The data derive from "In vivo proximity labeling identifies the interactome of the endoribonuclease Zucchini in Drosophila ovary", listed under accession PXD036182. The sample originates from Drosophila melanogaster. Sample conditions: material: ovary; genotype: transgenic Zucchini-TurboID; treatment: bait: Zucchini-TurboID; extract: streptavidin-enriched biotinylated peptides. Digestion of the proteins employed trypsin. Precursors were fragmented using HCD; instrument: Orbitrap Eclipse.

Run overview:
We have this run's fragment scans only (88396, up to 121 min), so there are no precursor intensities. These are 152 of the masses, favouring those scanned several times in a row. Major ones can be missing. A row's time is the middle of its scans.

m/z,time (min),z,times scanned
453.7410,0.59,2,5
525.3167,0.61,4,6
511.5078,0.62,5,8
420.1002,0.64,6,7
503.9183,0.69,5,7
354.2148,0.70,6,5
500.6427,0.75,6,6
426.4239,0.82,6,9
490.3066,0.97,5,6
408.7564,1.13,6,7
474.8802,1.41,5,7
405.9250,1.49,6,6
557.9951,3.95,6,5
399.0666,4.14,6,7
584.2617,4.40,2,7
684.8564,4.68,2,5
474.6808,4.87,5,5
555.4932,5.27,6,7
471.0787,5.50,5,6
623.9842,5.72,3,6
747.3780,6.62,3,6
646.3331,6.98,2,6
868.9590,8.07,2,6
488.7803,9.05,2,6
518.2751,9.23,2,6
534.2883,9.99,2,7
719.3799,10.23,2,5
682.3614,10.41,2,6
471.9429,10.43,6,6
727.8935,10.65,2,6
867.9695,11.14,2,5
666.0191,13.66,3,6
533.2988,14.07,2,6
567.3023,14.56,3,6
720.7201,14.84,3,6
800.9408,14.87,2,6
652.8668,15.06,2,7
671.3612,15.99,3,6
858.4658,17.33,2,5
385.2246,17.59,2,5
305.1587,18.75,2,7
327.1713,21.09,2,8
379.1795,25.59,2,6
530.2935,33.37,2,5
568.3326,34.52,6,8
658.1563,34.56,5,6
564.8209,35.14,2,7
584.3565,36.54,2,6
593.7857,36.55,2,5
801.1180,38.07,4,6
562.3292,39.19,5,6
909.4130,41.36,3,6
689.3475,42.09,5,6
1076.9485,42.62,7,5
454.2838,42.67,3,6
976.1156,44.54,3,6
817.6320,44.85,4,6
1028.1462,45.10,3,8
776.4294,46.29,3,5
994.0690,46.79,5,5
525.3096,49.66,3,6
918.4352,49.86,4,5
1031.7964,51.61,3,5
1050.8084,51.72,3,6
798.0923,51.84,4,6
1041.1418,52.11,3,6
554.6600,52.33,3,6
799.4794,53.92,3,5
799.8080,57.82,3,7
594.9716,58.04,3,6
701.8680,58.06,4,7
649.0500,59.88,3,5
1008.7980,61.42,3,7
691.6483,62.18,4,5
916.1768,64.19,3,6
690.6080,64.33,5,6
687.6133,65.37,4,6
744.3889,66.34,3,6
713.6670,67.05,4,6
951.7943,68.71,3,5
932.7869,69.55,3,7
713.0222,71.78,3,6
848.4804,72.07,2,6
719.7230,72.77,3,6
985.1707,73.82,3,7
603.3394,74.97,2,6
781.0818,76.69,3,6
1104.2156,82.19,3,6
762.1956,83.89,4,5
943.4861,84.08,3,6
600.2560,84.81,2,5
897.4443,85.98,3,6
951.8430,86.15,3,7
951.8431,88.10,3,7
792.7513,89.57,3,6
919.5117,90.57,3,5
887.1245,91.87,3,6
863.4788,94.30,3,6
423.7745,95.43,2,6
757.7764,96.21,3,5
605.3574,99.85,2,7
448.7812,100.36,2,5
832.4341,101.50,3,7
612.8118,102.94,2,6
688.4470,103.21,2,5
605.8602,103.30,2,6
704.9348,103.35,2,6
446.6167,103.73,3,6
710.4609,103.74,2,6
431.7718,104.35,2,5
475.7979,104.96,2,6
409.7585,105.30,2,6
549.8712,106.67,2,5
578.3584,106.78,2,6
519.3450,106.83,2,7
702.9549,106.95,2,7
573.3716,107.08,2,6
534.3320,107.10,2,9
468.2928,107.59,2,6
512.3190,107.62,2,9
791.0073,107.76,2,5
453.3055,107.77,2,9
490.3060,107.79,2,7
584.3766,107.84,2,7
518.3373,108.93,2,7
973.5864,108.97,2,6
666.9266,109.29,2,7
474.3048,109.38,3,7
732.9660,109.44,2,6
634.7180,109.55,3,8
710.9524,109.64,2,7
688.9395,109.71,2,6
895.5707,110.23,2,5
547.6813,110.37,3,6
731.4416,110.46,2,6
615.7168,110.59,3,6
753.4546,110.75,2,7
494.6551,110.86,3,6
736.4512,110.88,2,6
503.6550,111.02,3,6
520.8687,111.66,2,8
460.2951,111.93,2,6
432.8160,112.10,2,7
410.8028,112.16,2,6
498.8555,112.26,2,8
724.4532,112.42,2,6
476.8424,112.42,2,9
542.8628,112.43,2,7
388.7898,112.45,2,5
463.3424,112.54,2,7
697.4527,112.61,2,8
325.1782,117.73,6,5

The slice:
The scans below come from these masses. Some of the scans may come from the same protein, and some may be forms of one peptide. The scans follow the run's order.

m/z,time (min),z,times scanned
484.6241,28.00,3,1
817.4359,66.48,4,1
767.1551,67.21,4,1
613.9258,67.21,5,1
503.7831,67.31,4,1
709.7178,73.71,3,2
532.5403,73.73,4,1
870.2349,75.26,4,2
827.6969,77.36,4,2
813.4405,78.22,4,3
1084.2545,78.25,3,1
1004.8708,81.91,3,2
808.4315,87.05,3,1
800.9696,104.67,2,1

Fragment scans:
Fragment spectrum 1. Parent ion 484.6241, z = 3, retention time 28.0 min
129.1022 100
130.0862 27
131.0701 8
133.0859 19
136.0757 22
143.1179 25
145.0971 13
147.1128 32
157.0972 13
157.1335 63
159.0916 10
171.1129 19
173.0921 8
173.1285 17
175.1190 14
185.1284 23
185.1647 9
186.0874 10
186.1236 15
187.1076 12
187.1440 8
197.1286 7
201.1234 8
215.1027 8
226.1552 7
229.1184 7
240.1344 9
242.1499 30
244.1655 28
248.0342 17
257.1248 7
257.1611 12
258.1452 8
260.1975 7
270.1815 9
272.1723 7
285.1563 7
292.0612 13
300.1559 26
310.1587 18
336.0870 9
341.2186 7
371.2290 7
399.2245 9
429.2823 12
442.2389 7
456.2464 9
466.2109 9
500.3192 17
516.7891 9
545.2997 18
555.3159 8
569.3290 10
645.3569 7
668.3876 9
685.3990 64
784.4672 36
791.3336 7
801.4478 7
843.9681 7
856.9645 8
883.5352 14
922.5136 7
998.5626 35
Peptide call: VGIAIDVVGQAGKPK
Probability: 99%
Annotated peaks: 129.1022 -> a2+; 685.3990 -> y7+; 157.1335 -> internal IA-CO; 784.4672 -> y8+; 998.5626 -> y10+; 147.1128 -> y1+; 242.1499 -> y5-NH3++; 244.1655 -> y2+; 130.0862 -> y1-NH3+; 300.1559 -> internal AID; 143.1179 -> internal GI-CO; 185.1284 -> internal IA; 171.1129 -> internal GI; 500.3192 -> y5+; 186.1236 -> internal GK; 883.5352 -> y9+; 157.0972 -> b2+; 187.1076 -> internal DV-CO; 257.1611 -> internal AGK; 429.2823 -> y4+; 569.3290 -> b6+; 186.0874 -> internal GQ; 399.2245 -> internal AIDV; 270.1815 -> b3+; 201.1234 -> internal ID-CO; 215.1027 -> internal DV; 257.1248 -> internal GQA; 229.1184 -> internal ID; 285.1563 -> internal VGQ; 226.1552 -> y2-H2O+; 341.2186 -> b4+

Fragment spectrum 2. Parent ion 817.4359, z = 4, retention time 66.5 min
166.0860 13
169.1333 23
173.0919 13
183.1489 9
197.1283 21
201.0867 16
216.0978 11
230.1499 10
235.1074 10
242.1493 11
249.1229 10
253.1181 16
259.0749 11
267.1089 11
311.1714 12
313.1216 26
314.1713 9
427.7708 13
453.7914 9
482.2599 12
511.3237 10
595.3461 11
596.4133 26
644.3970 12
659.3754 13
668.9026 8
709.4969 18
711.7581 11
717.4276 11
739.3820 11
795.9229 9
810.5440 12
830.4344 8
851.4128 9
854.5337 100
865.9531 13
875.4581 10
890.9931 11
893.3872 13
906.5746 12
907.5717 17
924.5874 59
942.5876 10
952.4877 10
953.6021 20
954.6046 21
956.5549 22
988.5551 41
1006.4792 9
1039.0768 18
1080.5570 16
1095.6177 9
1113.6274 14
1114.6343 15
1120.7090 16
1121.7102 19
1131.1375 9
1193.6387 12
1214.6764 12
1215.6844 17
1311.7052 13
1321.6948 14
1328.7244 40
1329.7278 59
Peptide call: AELATDEYLALTPVM(ox)EGFVILKKNPNFVK
Probability: 90%
Annotated peaks: 988.5551 -> y17++; 956.5549 -> y17-CH4SO++; 197.1283 -> y3++; 1039.0768 -> y18++; 201.0867 -> b2+; 893.3872 -> b8+; 173.0919 -> a2+; 659.3754 -> y17+++; 1095.6177 -> y19++; 1006.4792 -> b9+; 314.1713 -> b3+; 1131.1375 -> y20++

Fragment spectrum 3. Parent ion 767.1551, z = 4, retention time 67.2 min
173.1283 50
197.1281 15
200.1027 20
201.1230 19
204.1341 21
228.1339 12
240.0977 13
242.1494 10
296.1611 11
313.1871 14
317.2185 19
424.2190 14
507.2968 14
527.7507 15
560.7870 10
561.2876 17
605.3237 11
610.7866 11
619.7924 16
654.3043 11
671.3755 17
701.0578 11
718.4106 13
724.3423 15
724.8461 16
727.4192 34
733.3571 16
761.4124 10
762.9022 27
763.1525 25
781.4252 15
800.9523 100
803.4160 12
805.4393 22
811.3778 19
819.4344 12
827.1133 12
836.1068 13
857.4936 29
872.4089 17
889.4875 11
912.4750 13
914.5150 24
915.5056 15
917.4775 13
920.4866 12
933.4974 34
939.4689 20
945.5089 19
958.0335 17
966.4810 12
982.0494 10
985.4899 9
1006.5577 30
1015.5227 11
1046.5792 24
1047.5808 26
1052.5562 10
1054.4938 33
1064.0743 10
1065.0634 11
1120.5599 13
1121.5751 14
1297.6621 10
Peptide call: (pyro)-QLAQYHSKDPSNLFMVRIAQSLTHLGK
Probability: 99%
Annotated peaks: 800.9523 -> y14++; 173.1283 -> internal SL-CO; 727.4192 -> y13++; 1054.4938 -> b9+; 1006.5577 -> y18++; 857.4936 -> y15++; 762.9022 -> precursor-NH3++++; 763.1525 -> precursor-NH3++++ M+1; 914.5150 -> y16++; 204.1341 -> y2+; 200.1027 -> internal AQ; 939.4689 -> b8+; 201.1230 -> internal SL; 317.2185 -> y3+; 811.3778 -> b7+; 958.0335 -> y17++; 671.3755 -> y18+++; 872.4089 -> b15++; 724.8461 -> b13-NH3++; 733.3571 -> b13++; 619.7924 -> b11++; 527.7507 -> b9++; 724.3423 -> b6+; 781.4252 -> y21+++; 197.1281 -> a2+; 424.2190 -> b4+; 313.1871 -> internal LAQ; 718.4106 -> y13-H2O++; 827.1133 -> y22+++; 228.1339 -> internal NL; 296.1611 -> b3+; 610.7866 -> b11-H2O++; 1064.0743 -> y19++; 1297.6621 -> b23-H2O++

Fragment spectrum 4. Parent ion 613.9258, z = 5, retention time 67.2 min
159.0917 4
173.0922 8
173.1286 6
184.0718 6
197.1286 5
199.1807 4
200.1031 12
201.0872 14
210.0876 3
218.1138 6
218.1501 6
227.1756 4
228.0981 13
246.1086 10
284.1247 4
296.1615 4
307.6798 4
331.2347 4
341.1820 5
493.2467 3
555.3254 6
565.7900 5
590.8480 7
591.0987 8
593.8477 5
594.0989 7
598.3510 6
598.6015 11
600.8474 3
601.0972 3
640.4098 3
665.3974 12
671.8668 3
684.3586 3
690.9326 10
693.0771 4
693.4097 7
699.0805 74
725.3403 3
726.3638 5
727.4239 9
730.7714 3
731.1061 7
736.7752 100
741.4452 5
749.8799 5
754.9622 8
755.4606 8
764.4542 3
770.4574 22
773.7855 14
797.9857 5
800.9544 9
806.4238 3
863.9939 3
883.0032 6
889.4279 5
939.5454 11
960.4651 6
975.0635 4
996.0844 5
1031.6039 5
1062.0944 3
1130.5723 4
Same neutral mass as scan 3, at another charge and at about the same time. Recurring here: that scan's b3+, y13++ and y14++.
Peptide call: (pyro)-QLAQYHSKDPSNLFMVRIAQSLTHLGK
Probability: 60%
Annotated peaks: 727.4239 -> y13++; 800.9544 -> y14++; 555.3254 -> y5+; 197.1286 -> a2+; 296.1615 -> b3+
Probable second peptide in the scan: WSLLLVGIAYGAAHQSR [z=3] - 726.3638 -> y7+; 889.4279 -> y8+; 960.4651 -> y9+; 1130.5723 -> y11+

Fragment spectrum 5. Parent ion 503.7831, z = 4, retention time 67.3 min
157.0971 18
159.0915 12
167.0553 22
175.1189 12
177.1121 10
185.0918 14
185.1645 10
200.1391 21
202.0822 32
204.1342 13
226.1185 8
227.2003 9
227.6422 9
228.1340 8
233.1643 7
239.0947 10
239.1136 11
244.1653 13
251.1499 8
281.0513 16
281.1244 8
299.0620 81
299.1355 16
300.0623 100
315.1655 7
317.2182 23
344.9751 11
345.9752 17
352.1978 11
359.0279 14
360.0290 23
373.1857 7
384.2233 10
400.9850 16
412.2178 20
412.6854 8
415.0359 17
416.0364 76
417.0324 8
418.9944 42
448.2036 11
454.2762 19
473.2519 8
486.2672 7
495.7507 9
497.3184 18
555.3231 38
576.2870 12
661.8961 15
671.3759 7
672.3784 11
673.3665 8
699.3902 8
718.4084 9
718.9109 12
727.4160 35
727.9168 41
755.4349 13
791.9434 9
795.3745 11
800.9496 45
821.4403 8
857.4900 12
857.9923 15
Compared with scan 3, the neutral mass is about 1053.49 Da lighter. The peaks in common include scan 3's y2+, y3+, y13++, y14++ and y15++.
Peptide call: PSNLFMVRIAQSLTHLGK
Probability: 99%
Annotated peaks: 800.9496 -> y14++; 727.9168 -> y13++ M+1; 555.3231 -> y5+; 727.4160 -> y13++; 317.2182 -> y3+; 412.2178 -> b4+; 454.2762 -> y4+; 157.0971 -> a2+; 299.1355 -> b3+; 661.8961 -> y12++; 857.9923 -> y15++ M+1; 185.0918 -> b2+; 204.1342 -> y2+; 755.4349 -> y7+; 718.9109 -> y13-NH3++; 857.4900 -> y15++; 352.1978 -> internal LTH; 384.2233 -> a4+; 718.4084 -> y13-H2O++; 791.9434 -> y14-H2O++; 227.6422 -> y4++; 473.2519 -> b8++; 281.1244 -> b3-H2O+; 315.1655 -> internal SNL; 671.3759 -> precursor+++

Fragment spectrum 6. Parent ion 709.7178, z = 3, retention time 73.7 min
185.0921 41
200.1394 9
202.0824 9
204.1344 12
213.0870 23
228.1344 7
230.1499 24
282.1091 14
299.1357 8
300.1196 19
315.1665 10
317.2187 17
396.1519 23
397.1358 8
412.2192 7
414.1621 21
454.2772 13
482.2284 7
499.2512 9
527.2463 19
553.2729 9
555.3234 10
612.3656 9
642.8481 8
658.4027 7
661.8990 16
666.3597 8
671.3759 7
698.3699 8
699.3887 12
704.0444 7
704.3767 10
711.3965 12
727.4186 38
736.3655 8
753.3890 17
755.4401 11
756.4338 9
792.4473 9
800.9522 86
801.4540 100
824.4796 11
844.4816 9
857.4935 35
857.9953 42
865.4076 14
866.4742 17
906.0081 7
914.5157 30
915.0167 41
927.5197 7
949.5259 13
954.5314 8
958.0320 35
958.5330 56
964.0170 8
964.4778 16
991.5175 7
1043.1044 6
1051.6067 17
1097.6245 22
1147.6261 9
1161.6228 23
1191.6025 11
Against scan 5, this peptide measures about 115.03 Da heavier. Shared peaks include scan 5's y3+, y4+, y5+, y7+, y12++, y13++, y14++ and y15++. Moved by the same mass: scan 5's b2+ to 300.1196 (b3+ here), b3+ to 414.1621 (b4+ here), b4+ to 527.2463 (b5+ here).
Peptide call: DPSNLFMVRIAQSLTHLGK
Probability: 99%
Annotated peaks: 801.4540 -> y14++ M+1; 800.9522 -> y14++; 958.5330 -> y17++ M+1; 857.9953 -> y15++ M+1; 915.0167 -> y16++ M+1; 185.0921 -> a2+; 727.4186 -> y13++; 958.0320 -> y17++; 857.4935 -> y15++; 914.5157 -> y16++; 396.1519 -> b4-H2O+; 213.0870 -> b2+; 414.1621 -> b4+; 527.2463 -> b5+; 300.1196 -> b3+; 317.2187 -> y3+; 866.4742 -> y8-NH3+; 661.8990 -> y12++; 282.1091 -> b3-H2O+; 454.2772 -> y4+; 949.5259 -> y17-NH3++; 204.1344 -> y2+; 755.4401 -> y7+; 315.1665 -> internal SNL; 704.3767 -> precursor-NH3+++ M+1; 555.3234 -> y5+; 202.0824 -> internal SN; 499.2512 -> a5+; 612.3656 -> y11++; 792.4473 -> y14-NH3++; 200.1394 -> internal NL-CO; 299.1357 -> internal PSN; 954.5314 -> y9+; 397.1358 -> b4-NH3+; 906.0081 -> y16-NH3++; 228.1344 -> internal NL; 412.2192 -> internal PSNL; 704.0444 -> precursor-NH3+++; 671.3759 -> y18+++
Probable second peptide in the scan: RVPQMVLLGGIVEETMLSR [z=3] - 711.3965 -> b6+; 736.3655 -> y6+; 824.4796 -> b7+; 865.4076 -> y7+; 964.4778 -> y8+; 1051.6067 -> b10+; 1191.6025 -> y11+

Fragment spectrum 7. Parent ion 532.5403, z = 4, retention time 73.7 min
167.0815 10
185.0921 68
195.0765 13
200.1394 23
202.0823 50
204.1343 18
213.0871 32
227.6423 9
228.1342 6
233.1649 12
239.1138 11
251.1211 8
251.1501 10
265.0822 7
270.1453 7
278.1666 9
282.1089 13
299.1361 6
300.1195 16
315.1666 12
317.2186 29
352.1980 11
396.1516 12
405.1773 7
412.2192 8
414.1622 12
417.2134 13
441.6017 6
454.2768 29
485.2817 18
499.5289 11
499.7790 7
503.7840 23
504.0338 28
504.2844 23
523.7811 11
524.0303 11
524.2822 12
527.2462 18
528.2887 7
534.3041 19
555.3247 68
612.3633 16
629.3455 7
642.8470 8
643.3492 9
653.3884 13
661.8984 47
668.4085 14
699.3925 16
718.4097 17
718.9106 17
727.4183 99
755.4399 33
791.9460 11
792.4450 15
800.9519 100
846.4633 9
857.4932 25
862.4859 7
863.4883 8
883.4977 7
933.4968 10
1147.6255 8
The same neutral mass as scan 6, in a different charge state and at about the same time. Recurring here: scan 6's y4+, y5+, y7+, y11++, y12++, y13++, y14++ and y15++.
Peptide call: DPSNLFMVRIAQSLTHLGK
Probability: 99%
Annotated peaks: 800.9519 -> y14++; 727.4183 -> y13++; 555.3247 -> y5+; 185.0921 -> a2+; 202.0823 -> internal SN; 661.8984 -> y12++; 755.4399 -> y7+; 213.0871 -> b2+; 317.2186 -> y3+; 454.2768 -> y4+; 504.0338 -> y18++++ M+1; 857.4932 -> y15++; 200.1394 -> internal NL-CO; 504.2844 -> y18++++ M+2; 503.7840 -> y18++++; 527.2462 -> b5+; 485.2817 -> y13+++; 204.1343 -> y2+; 718.9106 -> y13-NH3++; 718.4097 -> y13-H2O++; 300.1195 -> b3+; 612.3633 -> y11++; 792.4450 -> y14-NH3++; 668.4085 -> y6+; 195.0765 -> b2-H2O+; 282.1089 -> b3-H2O+; 653.3884 -> y12-NH3++; 315.1666 -> internal SNL; 396.1516 -> b4-H2O+; 414.1622 -> b4+; 352.1980 -> internal LTH; 239.1138 -> internal TH; 791.9460 -> y14-H2O++; 251.1501 -> internal HL; 278.1666 -> y5++; 227.6423 -> y4++; 412.2192 -> internal PSNL; 528.2887 -> precursor-NH3++++; 883.4977 -> y8+; 228.1342 -> internal NL; 441.6017 -> y12+++; 299.1361 -> internal PSN

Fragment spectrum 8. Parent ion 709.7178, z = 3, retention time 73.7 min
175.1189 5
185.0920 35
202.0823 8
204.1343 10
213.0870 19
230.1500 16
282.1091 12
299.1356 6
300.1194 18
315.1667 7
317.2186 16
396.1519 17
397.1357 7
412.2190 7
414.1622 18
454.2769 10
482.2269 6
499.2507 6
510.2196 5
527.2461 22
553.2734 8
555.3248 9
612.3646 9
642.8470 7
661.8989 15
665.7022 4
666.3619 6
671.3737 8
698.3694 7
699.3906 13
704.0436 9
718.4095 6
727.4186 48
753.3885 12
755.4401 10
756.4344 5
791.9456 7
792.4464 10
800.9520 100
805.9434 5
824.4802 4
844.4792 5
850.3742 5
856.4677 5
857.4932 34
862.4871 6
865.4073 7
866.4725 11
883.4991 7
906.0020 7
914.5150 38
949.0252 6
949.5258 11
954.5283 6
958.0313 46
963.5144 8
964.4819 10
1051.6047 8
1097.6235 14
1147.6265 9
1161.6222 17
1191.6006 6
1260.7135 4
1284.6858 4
The same precursor as scan 6 and at about the same time. The peaks in common include that scan's y11++, y12++, y13++, y14++, y15++, y16++, y17++ and y18+++.
Peptide call: DPSNLFMVRIAQSLTHLGK
Probability: 99%
Annotated peaks: 800.9520 -> y14++; 727.4186 -> y13++; 958.0313 -> y17++; 914.5150 -> y16++; 185.0920 -> a2+; 857.4932 -> y15++; 527.2461 -> b5+; 213.0870 -> b2+; 300.1194 -> b3+; 414.1622 -> b4+; 396.1519 -> b4-H2O+; 317.2186 -> y3+; 661.8989 -> y12++; 282.1091 -> b3-H2O+; 866.4725 -> y8-NH3+; 949.5258 -> y17-NH3++; 454.2769 -> y4+; 204.1343 -> y2+; 755.4401 -> y7+; 792.4464 -> y14-NH3++; 704.0436 -> precursor-NH3+++; 612.3646 -> y11++; 555.3248 -> y5+; 671.3737 -> y18+++; 202.0823 -> internal SN; 791.9456 -> y14-H2O++; 906.0020 -> y16-NH3++; 412.2190 -> internal PSNL; 397.1357 -> b4-NH3+; 315.1667 -> internal SNL; 883.4991 -> y8+; 499.2507 -> a5+; 954.5283 -> y9+; 718.4095 -> y13-H2O++; 299.1356 -> internal PSN; 949.0252 -> y17-H2O++; 510.2196 -> b5-NH3+
Probable second peptide in the scan: RVPQMVLLGGIVEETMLSR [z=3] - 175.1189 -> y1+; 824.4802 -> b7+; 865.4073 -> y7+; 964.4819 -> y8+; 1051.6047 -> b10+; 1191.6006 -> y11+

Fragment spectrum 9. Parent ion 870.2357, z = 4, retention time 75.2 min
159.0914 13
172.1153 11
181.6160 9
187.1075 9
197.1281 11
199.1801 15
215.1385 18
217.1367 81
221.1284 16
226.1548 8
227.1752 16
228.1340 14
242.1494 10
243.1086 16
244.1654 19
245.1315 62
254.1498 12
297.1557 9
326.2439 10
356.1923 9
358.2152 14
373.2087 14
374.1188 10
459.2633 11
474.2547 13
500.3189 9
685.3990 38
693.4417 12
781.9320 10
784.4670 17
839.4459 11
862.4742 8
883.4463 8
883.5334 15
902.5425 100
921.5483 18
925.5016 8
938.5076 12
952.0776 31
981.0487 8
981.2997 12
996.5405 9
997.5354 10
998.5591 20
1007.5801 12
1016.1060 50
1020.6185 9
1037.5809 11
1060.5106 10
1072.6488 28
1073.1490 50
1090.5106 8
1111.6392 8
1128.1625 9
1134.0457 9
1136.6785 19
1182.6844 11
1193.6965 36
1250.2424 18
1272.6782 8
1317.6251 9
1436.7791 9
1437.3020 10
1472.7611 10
Relative to scan 1, the neutral mass is about 2026.06 Da heavier. Shared peaks include that scan's y2+, y5+, y7+, y8+, y9+ and y10+.
Peptide call: MLITFDEELNQLQVPVRVGIAIDVVGQAGKPK
Probability: 99%
Annotated peaks: 902.5425 -> y18++; 217.1367 -> a2+; 245.1315 -> b2+; 1073.1490 -> y21++ M+1; 1016.1060 -> y20++; 685.3990 -> y7+; 1193.6965 -> y23++; 952.0776 -> y19++; 1072.6488 -> y21++; 998.5591 -> y10+; 244.1654 -> y2+; 1136.6785 -> y22++; 215.1385 -> internal IT; 1250.2424 -> y24++; 784.4670 -> y8+; 227.1752 -> internal LI; 243.1086 -> internal NQ; 199.1801 -> internal LI-CO; 883.5334 -> y9+; 228.1340 -> internal LN; 358.2152 -> b3+; 197.1281 -> internal VP; 459.2633 -> b4+; 1182.6844 -> y12+; 374.1188 -> internal DEE; 242.1494 -> y5-NH3++; 500.3189 -> y5+; 1128.1625 -> y22-NH3++; 356.1923 -> internal LNQ; 1111.6392 -> y11+; 226.1548 -> y2-H2O+

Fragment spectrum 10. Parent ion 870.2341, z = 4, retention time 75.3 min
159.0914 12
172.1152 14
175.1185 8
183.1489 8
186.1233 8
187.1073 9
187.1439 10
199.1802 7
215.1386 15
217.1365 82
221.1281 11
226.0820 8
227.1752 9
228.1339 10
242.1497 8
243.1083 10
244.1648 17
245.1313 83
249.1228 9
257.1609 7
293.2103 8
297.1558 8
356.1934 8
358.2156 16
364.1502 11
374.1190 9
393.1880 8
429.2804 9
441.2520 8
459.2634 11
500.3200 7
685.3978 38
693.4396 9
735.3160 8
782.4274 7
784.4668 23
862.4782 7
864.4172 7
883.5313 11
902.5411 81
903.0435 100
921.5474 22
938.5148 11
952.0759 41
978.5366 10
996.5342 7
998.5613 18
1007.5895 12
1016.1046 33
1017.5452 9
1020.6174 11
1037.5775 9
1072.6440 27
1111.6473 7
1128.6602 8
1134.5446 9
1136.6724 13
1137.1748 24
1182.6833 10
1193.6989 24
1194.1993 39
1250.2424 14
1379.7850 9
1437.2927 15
The same precursor as scan 9 and at about the same time. The peaks in common include that scan's y12+, y18++, y19++, y20++, y21++, y22++, y23++ and y24++.
Peptide call: MLITFDEELNQLQVPVRVGIAIDVVGQAGKPK
Probability: 99%
Annotated peaks: 903.0435 -> y18++ M+1; 245.1313 -> b2+; 217.1365 -> a2+; 902.5411 -> y18++; 952.0759 -> y19++; 1194.1993 -> y23++ M+1; 685.3978 -> y7+; 1016.1046 -> y20++; 1072.6440 -> y21++; 1193.6989 -> y23++; 1137.1748 -> y22++ M+1; 784.4668 -> y8+; 998.5613 -> y10+; 244.1648 -> y2+; 358.2156 -> b3+; 215.1386 -> internal IT; 1250.2424 -> y24++; 1136.6724 -> y22++; 1007.5895 -> y20-NH3++; 883.5313 -> y9+; 364.1502 -> internal TFD; 221.1281 -> internal TF-CO; 459.2634 -> b4+; 243.1083 -> internal NQ; 187.1439 -> internal IT-CO; 228.1339 -> internal LN; 1182.6833 -> y12+; 227.1752 -> internal LI; 374.1190 -> internal DEE; 429.2804 -> y4+; 249.1228 -> internal TF; 356.1934 -> internal LNQ; 242.1497 -> y5-NH3++; 441.2520 -> b4-H2O+; 186.1233 -> internal GK; 199.1802 -> internal LI-CO; 500.3200 -> y5+; 1111.6473 -> y11+; 257.1609 -> internal AGK

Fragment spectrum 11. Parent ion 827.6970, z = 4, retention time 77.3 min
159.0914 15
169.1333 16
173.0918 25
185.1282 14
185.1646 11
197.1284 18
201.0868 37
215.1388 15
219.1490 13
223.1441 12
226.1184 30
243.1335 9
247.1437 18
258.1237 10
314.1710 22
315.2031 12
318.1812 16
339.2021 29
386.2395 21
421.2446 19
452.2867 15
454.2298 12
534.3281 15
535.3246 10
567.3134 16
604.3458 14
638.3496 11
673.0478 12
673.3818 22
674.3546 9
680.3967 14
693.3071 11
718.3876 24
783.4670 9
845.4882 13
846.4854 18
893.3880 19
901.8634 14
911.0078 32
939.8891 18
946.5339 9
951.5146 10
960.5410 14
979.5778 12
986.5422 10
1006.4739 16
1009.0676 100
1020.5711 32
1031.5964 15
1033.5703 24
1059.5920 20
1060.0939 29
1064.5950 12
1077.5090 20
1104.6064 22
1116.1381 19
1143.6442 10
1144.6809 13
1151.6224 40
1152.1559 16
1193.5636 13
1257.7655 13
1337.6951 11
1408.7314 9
Relative to scan 2, this peptide measures about 41.04 Da heavier. Recurring here: scan 2's b2+, b3+, b8+, b9+ and y3++. Shifted by that mass, divided by the ion's charge: scan 2's y17++ to 1009.0676, y17+++ to 673.0478, y18++ to 1059.5920, y19++ to 1116.1381.
Peptide call: AELATDEYLALTPVMEGFVILK(cam)KNPNFVK
Probability: 85%
Annotated peaks: 1009.0676 -> y17++; 201.0868 -> b2+; 911.0078 -> y15++; 1060.0939 -> y18++ M+1; 173.0918 -> a2+; 718.3876 -> y6+; 314.1710 -> b3+; 673.3818 -> y17+++ M+1; 1059.5920 -> y18++; 1077.5090 -> b10+; 893.3880 -> b8+; 1116.1381 -> y19++; 247.1437 -> internal FV; 197.1284 -> y3++; 846.4854 -> y7+; 1006.4739 -> b9+; 1031.5964 -> y8+; 215.1388 -> internal LT; 960.5410 -> y16++; 604.3458 -> y5+; 185.1282 -> internal LA; 1144.6809 -> y9+; 1257.7655 -> y10+; 219.1490 -> internal FV-CO; 845.4882 -> y14++; 673.0478 -> y17+++; 243.1335 -> internal EL

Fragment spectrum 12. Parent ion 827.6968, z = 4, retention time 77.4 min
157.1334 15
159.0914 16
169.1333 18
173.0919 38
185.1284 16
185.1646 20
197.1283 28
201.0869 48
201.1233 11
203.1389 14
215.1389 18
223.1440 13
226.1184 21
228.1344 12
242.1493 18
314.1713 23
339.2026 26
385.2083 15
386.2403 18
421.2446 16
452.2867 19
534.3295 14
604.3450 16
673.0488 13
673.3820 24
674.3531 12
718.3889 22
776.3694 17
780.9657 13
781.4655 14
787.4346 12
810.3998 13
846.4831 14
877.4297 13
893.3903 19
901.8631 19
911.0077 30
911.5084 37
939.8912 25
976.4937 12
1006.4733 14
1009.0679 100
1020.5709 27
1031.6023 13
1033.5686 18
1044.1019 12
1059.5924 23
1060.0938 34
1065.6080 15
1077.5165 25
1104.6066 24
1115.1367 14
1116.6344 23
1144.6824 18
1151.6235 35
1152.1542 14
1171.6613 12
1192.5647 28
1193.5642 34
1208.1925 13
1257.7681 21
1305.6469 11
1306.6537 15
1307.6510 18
The same precursor as scan 11 and at about the same time. Shared peaks include scan 11's y7+, y8+, y9+, y10+, y15++, y17++, y17+++ and y18++.
Peptide call: AELATDEYLALTPVMEGFVILK(cam)KNPNFVK
Probability: 85%
Annotated peaks: 1009.0679 -> y17++; 201.0869 -> b2+; 173.0919 -> a2+; 911.5084 -> y15++ M+1; 1060.0938 -> y18++ M+1; 911.0077 -> y15++; 197.1283 -> y3++; 1077.5165 -> b10+; 673.3820 -> y17+++ M+1; 1059.5924 -> y18++; 314.1713 -> b3+; 718.3889 -> y6+; 1257.7681 -> y10+; 893.3903 -> b8+; 1144.6824 -> y9+; 604.3450 -> y5+; 385.2083 -> b4+; 846.4831 -> y7+; 1006.4733 -> b9+; 781.4655 -> y13++ M+1; 673.0488 -> y17+++; 1208.1925 -> y21++; 1031.6023 -> y8+; 780.9657 -> y13++

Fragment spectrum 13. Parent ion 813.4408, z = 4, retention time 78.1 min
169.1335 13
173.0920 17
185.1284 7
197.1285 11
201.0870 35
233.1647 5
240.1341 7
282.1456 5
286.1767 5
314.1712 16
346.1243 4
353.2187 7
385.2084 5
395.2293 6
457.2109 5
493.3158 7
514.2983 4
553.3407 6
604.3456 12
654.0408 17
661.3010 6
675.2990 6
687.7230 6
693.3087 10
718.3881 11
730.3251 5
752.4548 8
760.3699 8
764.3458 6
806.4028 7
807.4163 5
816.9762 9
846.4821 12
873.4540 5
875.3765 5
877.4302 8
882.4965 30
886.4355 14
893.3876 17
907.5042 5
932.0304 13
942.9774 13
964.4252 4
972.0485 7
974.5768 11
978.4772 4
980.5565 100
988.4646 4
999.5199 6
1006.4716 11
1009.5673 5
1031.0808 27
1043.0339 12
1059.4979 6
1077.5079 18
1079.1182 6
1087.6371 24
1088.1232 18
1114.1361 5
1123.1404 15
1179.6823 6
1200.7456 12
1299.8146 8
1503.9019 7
Against scan 12, the neutral mass is about 57.02 Da lighter. Recurring here: that scan's b4+, b8+, b9+, b10+, y3++, y5+, y6+ and y7+. Moved by the same mass, divided by the ion's charge: that scan's y8+ to 974.5768, y10+ to 1200.7456, y13++ to 752.4548, y15++ to 882.4965, y17++ to 980.5565.
Peptide call: AELATDEYLALTPVMEGFVILKKNPNFVK
Probability: 99%
Annotated peaks: 980.5565 -> y17++; 201.0870 -> b2+; 882.4965 -> y15++; 1031.0808 -> y18++; 1077.5079 -> b10+; 173.0920 -> a2+; 654.0408 -> y17+++; 893.3876 -> b8+; 314.1712 -> b3+; 1123.1404 -> y20++; 932.0304 -> y16++; 846.4821 -> y7+; 1200.7456 -> y10+; 604.3456 -> y5+; 197.1285 -> y3++; 1006.4716 -> b9+; 718.3881 -> y6+; 974.5768 -> y8+; 816.9762 -> y14++; 1299.8146 -> y11+; 752.4548 -> y13++; 972.0485 -> y17-NH3++; 185.1284 -> internal LA; 1503.9019 -> y13+; 661.3010 -> internal PVMEGF; 1059.4979 -> b10-H2O+; 1079.1182 -> y19-NH3++; 1179.6823 -> y21++; 687.7230 -> y18+++; 1114.1361 -> y20-H2O++; 457.2109 -> internal PVME; 385.2084 -> b4+; 875.3765 -> b8-H2O+; 286.1767 -> a3+; 730.3251 -> b7+; 346.1243 -> internal TDE; 988.4646 -> b9-H2O+; 978.4772 -> a9+

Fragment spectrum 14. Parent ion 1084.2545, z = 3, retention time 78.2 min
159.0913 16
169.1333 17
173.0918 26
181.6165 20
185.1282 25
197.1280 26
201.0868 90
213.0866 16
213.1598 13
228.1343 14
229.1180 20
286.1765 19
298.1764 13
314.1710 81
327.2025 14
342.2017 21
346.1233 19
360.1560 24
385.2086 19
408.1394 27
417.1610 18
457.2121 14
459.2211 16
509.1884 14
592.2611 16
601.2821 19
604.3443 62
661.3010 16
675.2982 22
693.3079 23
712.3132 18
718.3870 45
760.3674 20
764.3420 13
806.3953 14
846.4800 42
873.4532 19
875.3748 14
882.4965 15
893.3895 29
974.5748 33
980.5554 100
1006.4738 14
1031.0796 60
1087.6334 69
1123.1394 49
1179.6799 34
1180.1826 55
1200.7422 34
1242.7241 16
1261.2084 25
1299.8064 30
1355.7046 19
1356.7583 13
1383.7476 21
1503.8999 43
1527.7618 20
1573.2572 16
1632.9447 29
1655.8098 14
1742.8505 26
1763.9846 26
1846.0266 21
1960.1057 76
The same neutral mass as scan 13, in a different charge state and at about the same time. Shared peaks include that scan's y10+, y11+, y13+, y15++, y17++, y18++, y20++ and y21++.
Peptide call: AELATDEYLALTPVMEGFVILKKNPNFVK
Probability: 99%
Annotated peaks: 980.5554 -> y17++; 201.0868 -> b2+; 314.1710 -> b3+; 1960.1057 -> y17+; 604.3443 -> y5+; 1031.0796 -> y18++; 1180.1826 -> y21++ M+1; 1123.1394 -> y20++; 718.3870 -> y6+; 1503.8999 -> y13+; 846.4800 -> y7+; 1200.7422 -> y10+; 1179.6799 -> y21++; 974.5748 -> y8+; 1299.8064 -> y11+; 893.3895 -> b8+; 1632.9447 -> y14+; 408.1394 -> internal DEY; 173.0918 -> a2+; 197.1280 -> y3++; 1763.9846 -> y15+; 185.1282 -> internal LA; 1261.2084 -> y22++; 360.1560 -> internal VME; 1846.0266 -> y16-NH3+; 286.1765 -> a3+; 346.1233 -> internal TDE; 601.2821 -> b6+; 385.2086 -> b4+; 712.3132 -> b7-H2O+; 417.1610 -> internal ATDE; 661.3010 -> internal PVMEGF; 882.4965 -> y15++; 1006.4738 -> b9+; 875.3748 -> b8-H2O+; 457.2121 -> internal PVME; 509.1884 -> internal TDEY; 213.1598 -> internal VI; 298.1764 -> internal TPV

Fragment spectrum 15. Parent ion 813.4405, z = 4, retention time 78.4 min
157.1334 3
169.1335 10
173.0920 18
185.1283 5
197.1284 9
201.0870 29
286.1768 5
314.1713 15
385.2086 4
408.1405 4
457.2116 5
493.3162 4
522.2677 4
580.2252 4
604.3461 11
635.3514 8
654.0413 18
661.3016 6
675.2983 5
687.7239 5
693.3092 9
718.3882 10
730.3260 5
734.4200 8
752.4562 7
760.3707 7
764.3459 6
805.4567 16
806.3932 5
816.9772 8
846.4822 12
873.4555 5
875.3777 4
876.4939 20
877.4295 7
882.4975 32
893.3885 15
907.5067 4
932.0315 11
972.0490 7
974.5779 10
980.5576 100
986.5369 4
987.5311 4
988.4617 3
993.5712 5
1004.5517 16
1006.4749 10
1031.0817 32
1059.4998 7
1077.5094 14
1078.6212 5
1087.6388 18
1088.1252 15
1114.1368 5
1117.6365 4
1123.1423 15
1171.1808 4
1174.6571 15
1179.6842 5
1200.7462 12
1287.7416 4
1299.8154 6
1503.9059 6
The same precursor as scan 13 and at about the same time. Recurring here: that scan's y15++, y16++, y17++, y17+++, y18++, y18+++, y20++ and y21++.
Peptide call: AELATDEYLALTPVMEGFVILKKNPNFVK
Probability: 99%
Annotated peaks: 980.5576 -> y17++; 1031.0817 -> y18++; 882.4975 -> y15++; 201.0870 -> b2+; 173.0920 -> a2+; 654.0413 -> y17+++; 1123.1423 -> y20++; 893.3885 -> b8+; 314.1713 -> b3+; 1077.5094 -> b10+; 1200.7462 -> y10+; 846.4822 -> y7+; 932.0315 -> y16++; 604.3461 -> y5+; 1006.4749 -> b9+; 718.3882 -> y6+; 974.5779 -> y8+; 197.1284 -> y3++; 816.9772 -> y14++; 752.4562 -> y13++; 972.0490 -> y17-NH3++; 1059.4998 -> b10-H2O+; 1299.8154 -> y11+; 661.3016 -> internal PVMEGF; 1503.9059 -> y13+; 1114.1368 -> y20-H2O++; 1078.6212 -> y19-H2O++; 1179.6842 -> y21++; 687.7239 -> y18+++; 730.3260 -> b7+; 457.2116 -> internal PVME; 185.1283 -> internal LA; 286.1768 -> a3+; 385.2086 -> b4+; 875.3777 -> b8-H2O+; 408.1405 -> internal DEY; 1171.1808 -> y21-NH3++; 988.4617 -> b9-H2O+; 157.1334 -> internal LA-CO
Probable second peptide in the scan: ENQKPLLGIC(cam)LGLQAAVIEFAR [z=3] - 522.2677 -> y4+; 635.3514 -> y5+; 734.4200 -> y6+; 805.4567 -> y7+; 876.4939 -> y8+; 993.5712 -> b9+; 1004.5517 -> y9+; 1117.6365 -> y10+; 1174.6571 -> y11+; 1287.7416 -> y12+

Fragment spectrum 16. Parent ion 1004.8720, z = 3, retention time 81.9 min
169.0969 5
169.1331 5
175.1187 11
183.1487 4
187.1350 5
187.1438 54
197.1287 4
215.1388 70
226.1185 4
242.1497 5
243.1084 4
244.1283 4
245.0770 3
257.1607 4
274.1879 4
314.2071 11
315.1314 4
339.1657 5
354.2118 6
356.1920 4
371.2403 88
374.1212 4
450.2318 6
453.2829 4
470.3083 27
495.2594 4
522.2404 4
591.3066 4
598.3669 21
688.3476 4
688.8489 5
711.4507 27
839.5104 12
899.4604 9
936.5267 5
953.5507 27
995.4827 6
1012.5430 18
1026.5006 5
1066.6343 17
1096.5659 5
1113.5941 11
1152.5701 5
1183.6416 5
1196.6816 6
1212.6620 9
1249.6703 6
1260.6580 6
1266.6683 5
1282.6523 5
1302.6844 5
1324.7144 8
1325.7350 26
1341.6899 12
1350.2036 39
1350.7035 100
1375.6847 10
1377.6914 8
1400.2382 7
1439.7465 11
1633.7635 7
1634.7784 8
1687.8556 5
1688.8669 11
Peptide call: TLVPAMQARMLITFDEELNQLQVPVR
Probability: 99%
Annotated peaks: 1350.7035 -> y23++ M+1; 371.2403 -> y3+; 215.1388 -> b2+; 187.1438 -> a2+; 1350.2036 -> y23++; 470.3083 -> y4+; 953.5507 -> y8+; 711.4507 -> y6+; 1325.7350 -> b12+; 598.3669 -> y5+; 1066.6343 -> y9+; 839.5104 -> y7+; 1341.6899 -> y23-NH3++; 175.1187 -> y1+; 314.2071 -> b3+; 1439.7465 -> y12+; 1212.6620 -> b11+; 1324.7144 -> y11+; 354.2118 -> y3-NH3+; 242.1497 -> internal QL; 936.5267 -> y8-NH3+; 169.0969 -> internal PA; 1687.8556 -> y14+; 356.1920 -> internal LNQ; 257.1607 -> y2-NH3+; 453.2829 -> y4-NH3+; 243.1084 -> internal NQ; 274.1879 -> y2+; 197.1287 -> b2-H2O+; 374.1212 -> internal DEE; 245.0770 -> internal DE

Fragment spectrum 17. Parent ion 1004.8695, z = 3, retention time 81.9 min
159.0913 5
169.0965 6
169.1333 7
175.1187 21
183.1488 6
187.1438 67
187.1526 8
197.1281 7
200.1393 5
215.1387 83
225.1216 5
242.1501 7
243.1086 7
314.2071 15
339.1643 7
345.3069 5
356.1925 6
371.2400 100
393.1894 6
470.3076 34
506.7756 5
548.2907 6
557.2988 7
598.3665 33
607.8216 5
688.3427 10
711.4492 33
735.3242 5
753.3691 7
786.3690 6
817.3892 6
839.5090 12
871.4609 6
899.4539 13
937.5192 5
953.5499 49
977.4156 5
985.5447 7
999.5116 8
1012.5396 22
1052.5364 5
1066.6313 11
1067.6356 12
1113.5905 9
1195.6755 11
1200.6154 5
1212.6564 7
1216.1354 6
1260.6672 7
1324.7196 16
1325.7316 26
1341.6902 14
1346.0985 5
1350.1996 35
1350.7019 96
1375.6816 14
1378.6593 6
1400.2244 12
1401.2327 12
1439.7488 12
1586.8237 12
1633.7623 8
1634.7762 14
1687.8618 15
The same precursor as scan 16 and at about the same time. The peaks in common include that scan's y6+, y7+, y8+, y9+, y11+, y12+, y14+ and y23++.
Peptide call: TLVPAMQARMLITFDEELNQLQVPVR
Probability: 99%
Annotated peaks: 371.2400 -> y3+; 1350.7019 -> y23++ M+1; 215.1387 -> b2+; 187.1438 -> a2+; 953.5499 -> y8+; 1350.1996 -> y23++; 470.3076 -> y4+; 598.3665 -> y5+; 711.4492 -> y6+; 1325.7316 -> b12+; 175.1187 -> y1+; 1324.7196 -> y11+; 1687.8618 -> y14+; 314.2071 -> b3+; 1341.6902 -> y23-NH3++; 1439.7488 -> y12+; 1586.8237 -> y13+; 1067.6356 -> y9+ M+1; 839.5090 -> y7+; 1066.6313 -> y9+; 1195.6755 -> y10+; 1212.6564 -> b11+; 242.1501 -> internal QL; 243.1086 -> internal NQ; 197.1281 -> b2-H2O+; 356.1925 -> internal LNQ; 169.0965 -> internal PA

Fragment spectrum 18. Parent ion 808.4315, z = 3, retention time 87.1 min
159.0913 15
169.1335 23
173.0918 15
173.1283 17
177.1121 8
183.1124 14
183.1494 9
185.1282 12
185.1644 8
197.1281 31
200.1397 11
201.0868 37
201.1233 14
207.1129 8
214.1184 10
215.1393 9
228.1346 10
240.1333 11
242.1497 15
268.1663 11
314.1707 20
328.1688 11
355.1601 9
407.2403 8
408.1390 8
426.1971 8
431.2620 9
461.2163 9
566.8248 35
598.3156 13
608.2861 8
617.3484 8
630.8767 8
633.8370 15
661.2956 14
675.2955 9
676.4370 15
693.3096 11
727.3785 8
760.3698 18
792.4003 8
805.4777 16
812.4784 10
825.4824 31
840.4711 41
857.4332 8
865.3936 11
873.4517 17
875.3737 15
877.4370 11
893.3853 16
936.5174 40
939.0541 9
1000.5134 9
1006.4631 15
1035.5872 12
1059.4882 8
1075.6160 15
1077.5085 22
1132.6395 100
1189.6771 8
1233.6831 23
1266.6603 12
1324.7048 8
Compared with scan 15, this peptide measures about 827.46 Da lighter. Shared peaks include scan 15's b2+, b3+, b8+, b9+ and b10+. Moved by the same mass, divided by the ion's charge: scan 15's y13+ to 676.4370 (y6+ here), y17++ to 566.8248 (y10++ here), y18++ to 617.3484 (y11++ here).
Peptide call: AELATDEYLALTPVMEGFVILK
Probability: 99%
Annotated peaks: 1132.6395 -> y10+; 936.5174 -> y8+; 201.0868 -> b2+; 566.8248 -> y10++; 1233.6831 -> y11+; 1077.5085 -> b10+; 314.1707 -> b3+; 805.4777 -> y7+; 893.3853 -> b8+; 1006.4631 -> b9+; 875.3737 -> b8-H2O+; 173.0918 -> a2+; 676.4370 -> y6+; 661.2956 -> internal PVMEGF; 1035.5872 -> y9+; 328.1688 -> internal PVM; 865.3936 -> a8+; 408.1390 -> internal DEY; 617.3484 -> y11++; 1059.4882 -> b10-H2O+

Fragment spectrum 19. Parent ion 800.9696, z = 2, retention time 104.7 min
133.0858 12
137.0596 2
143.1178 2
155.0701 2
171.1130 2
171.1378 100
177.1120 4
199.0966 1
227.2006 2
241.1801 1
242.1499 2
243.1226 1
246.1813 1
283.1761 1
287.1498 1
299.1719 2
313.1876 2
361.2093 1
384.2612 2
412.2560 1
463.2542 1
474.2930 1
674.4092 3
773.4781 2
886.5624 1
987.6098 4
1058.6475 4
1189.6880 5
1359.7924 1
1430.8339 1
Peptide call: AVAGLMATLVSLLDVK
Probability: 99%
Annotated peaks: 1189.6880 -> y11+; 1058.6475 -> y10+; 987.6098 -> y9+; 674.4092 -> y6+; 143.1178 -> a2+; 171.1130 -> b2+; 773.4781 -> y7+; 242.1499 -> b3+; 299.1719 -> b4+; 384.2612 -> a5+; 474.2930 -> y4+; 886.5624 -> y8+; 1359.7924 -> y13+; 1430.8339 -> y14+; 412.2560 -> b5+; 246.1813 -> y2+; 361.2093 -> y3+

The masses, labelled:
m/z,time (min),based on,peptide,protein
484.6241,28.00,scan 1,VGIAIDVVGQAGKPK,Rpn1
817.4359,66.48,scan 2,AELATDEYLALTPVM(ox)EGFVILKKNPNFVK,Rpn1
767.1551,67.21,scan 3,(pyro)-QLAQYHSKDPSNLFMVRIAQSLTHLGK,Rpn1
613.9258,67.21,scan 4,(pyro)-QLAQYHSKDPSNLFMVRIAQSLTHLGK (uncertain),"Rpn1, if the peptide is right"
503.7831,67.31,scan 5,PSNLFMVRIAQSLTHLGK,Rpn1
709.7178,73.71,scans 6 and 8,DPSNLFMVRIAQSLTHLGK,Rpn1
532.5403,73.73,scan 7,DPSNLFMVRIAQSLTHLGK,Rpn1
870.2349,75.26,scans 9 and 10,MLITFDEELNQLQVPVRVGIAIDVVGQAGKPK,Rpn1
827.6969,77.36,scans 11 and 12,AELATDEYLALTPVMEGFVILK(cam)KNPNFVK,Rpn1
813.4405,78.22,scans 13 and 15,AELATDEYLALTPVMEGFVILKKNPNFVK,Rpn1
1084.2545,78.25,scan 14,AELATDEYLALTPVMEGFVILKKNPNFVK,Rpn1
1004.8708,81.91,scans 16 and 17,TLVPAMQARMLITFDEELNQLQVPVR,Rpn1
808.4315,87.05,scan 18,AELATDEYLALTPVMEGFVILK,Rpn1
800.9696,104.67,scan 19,AVAGLMATLVSLLDVK,Rpn1

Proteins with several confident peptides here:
- Scans 1, 2, 3, 5, 6, 7, 8, 9, 10, 11, 12, 13, 14, 15, 16, 17, 18 and 19: 9 peptides of 26S proteasome non-ATPase regulatory subunit 2 (Rpn1, Q9VW54). These scans cover residues 758-784, 803-818, 831-871 and 891-919 of its 919 residues. Scan 4 may belong here too.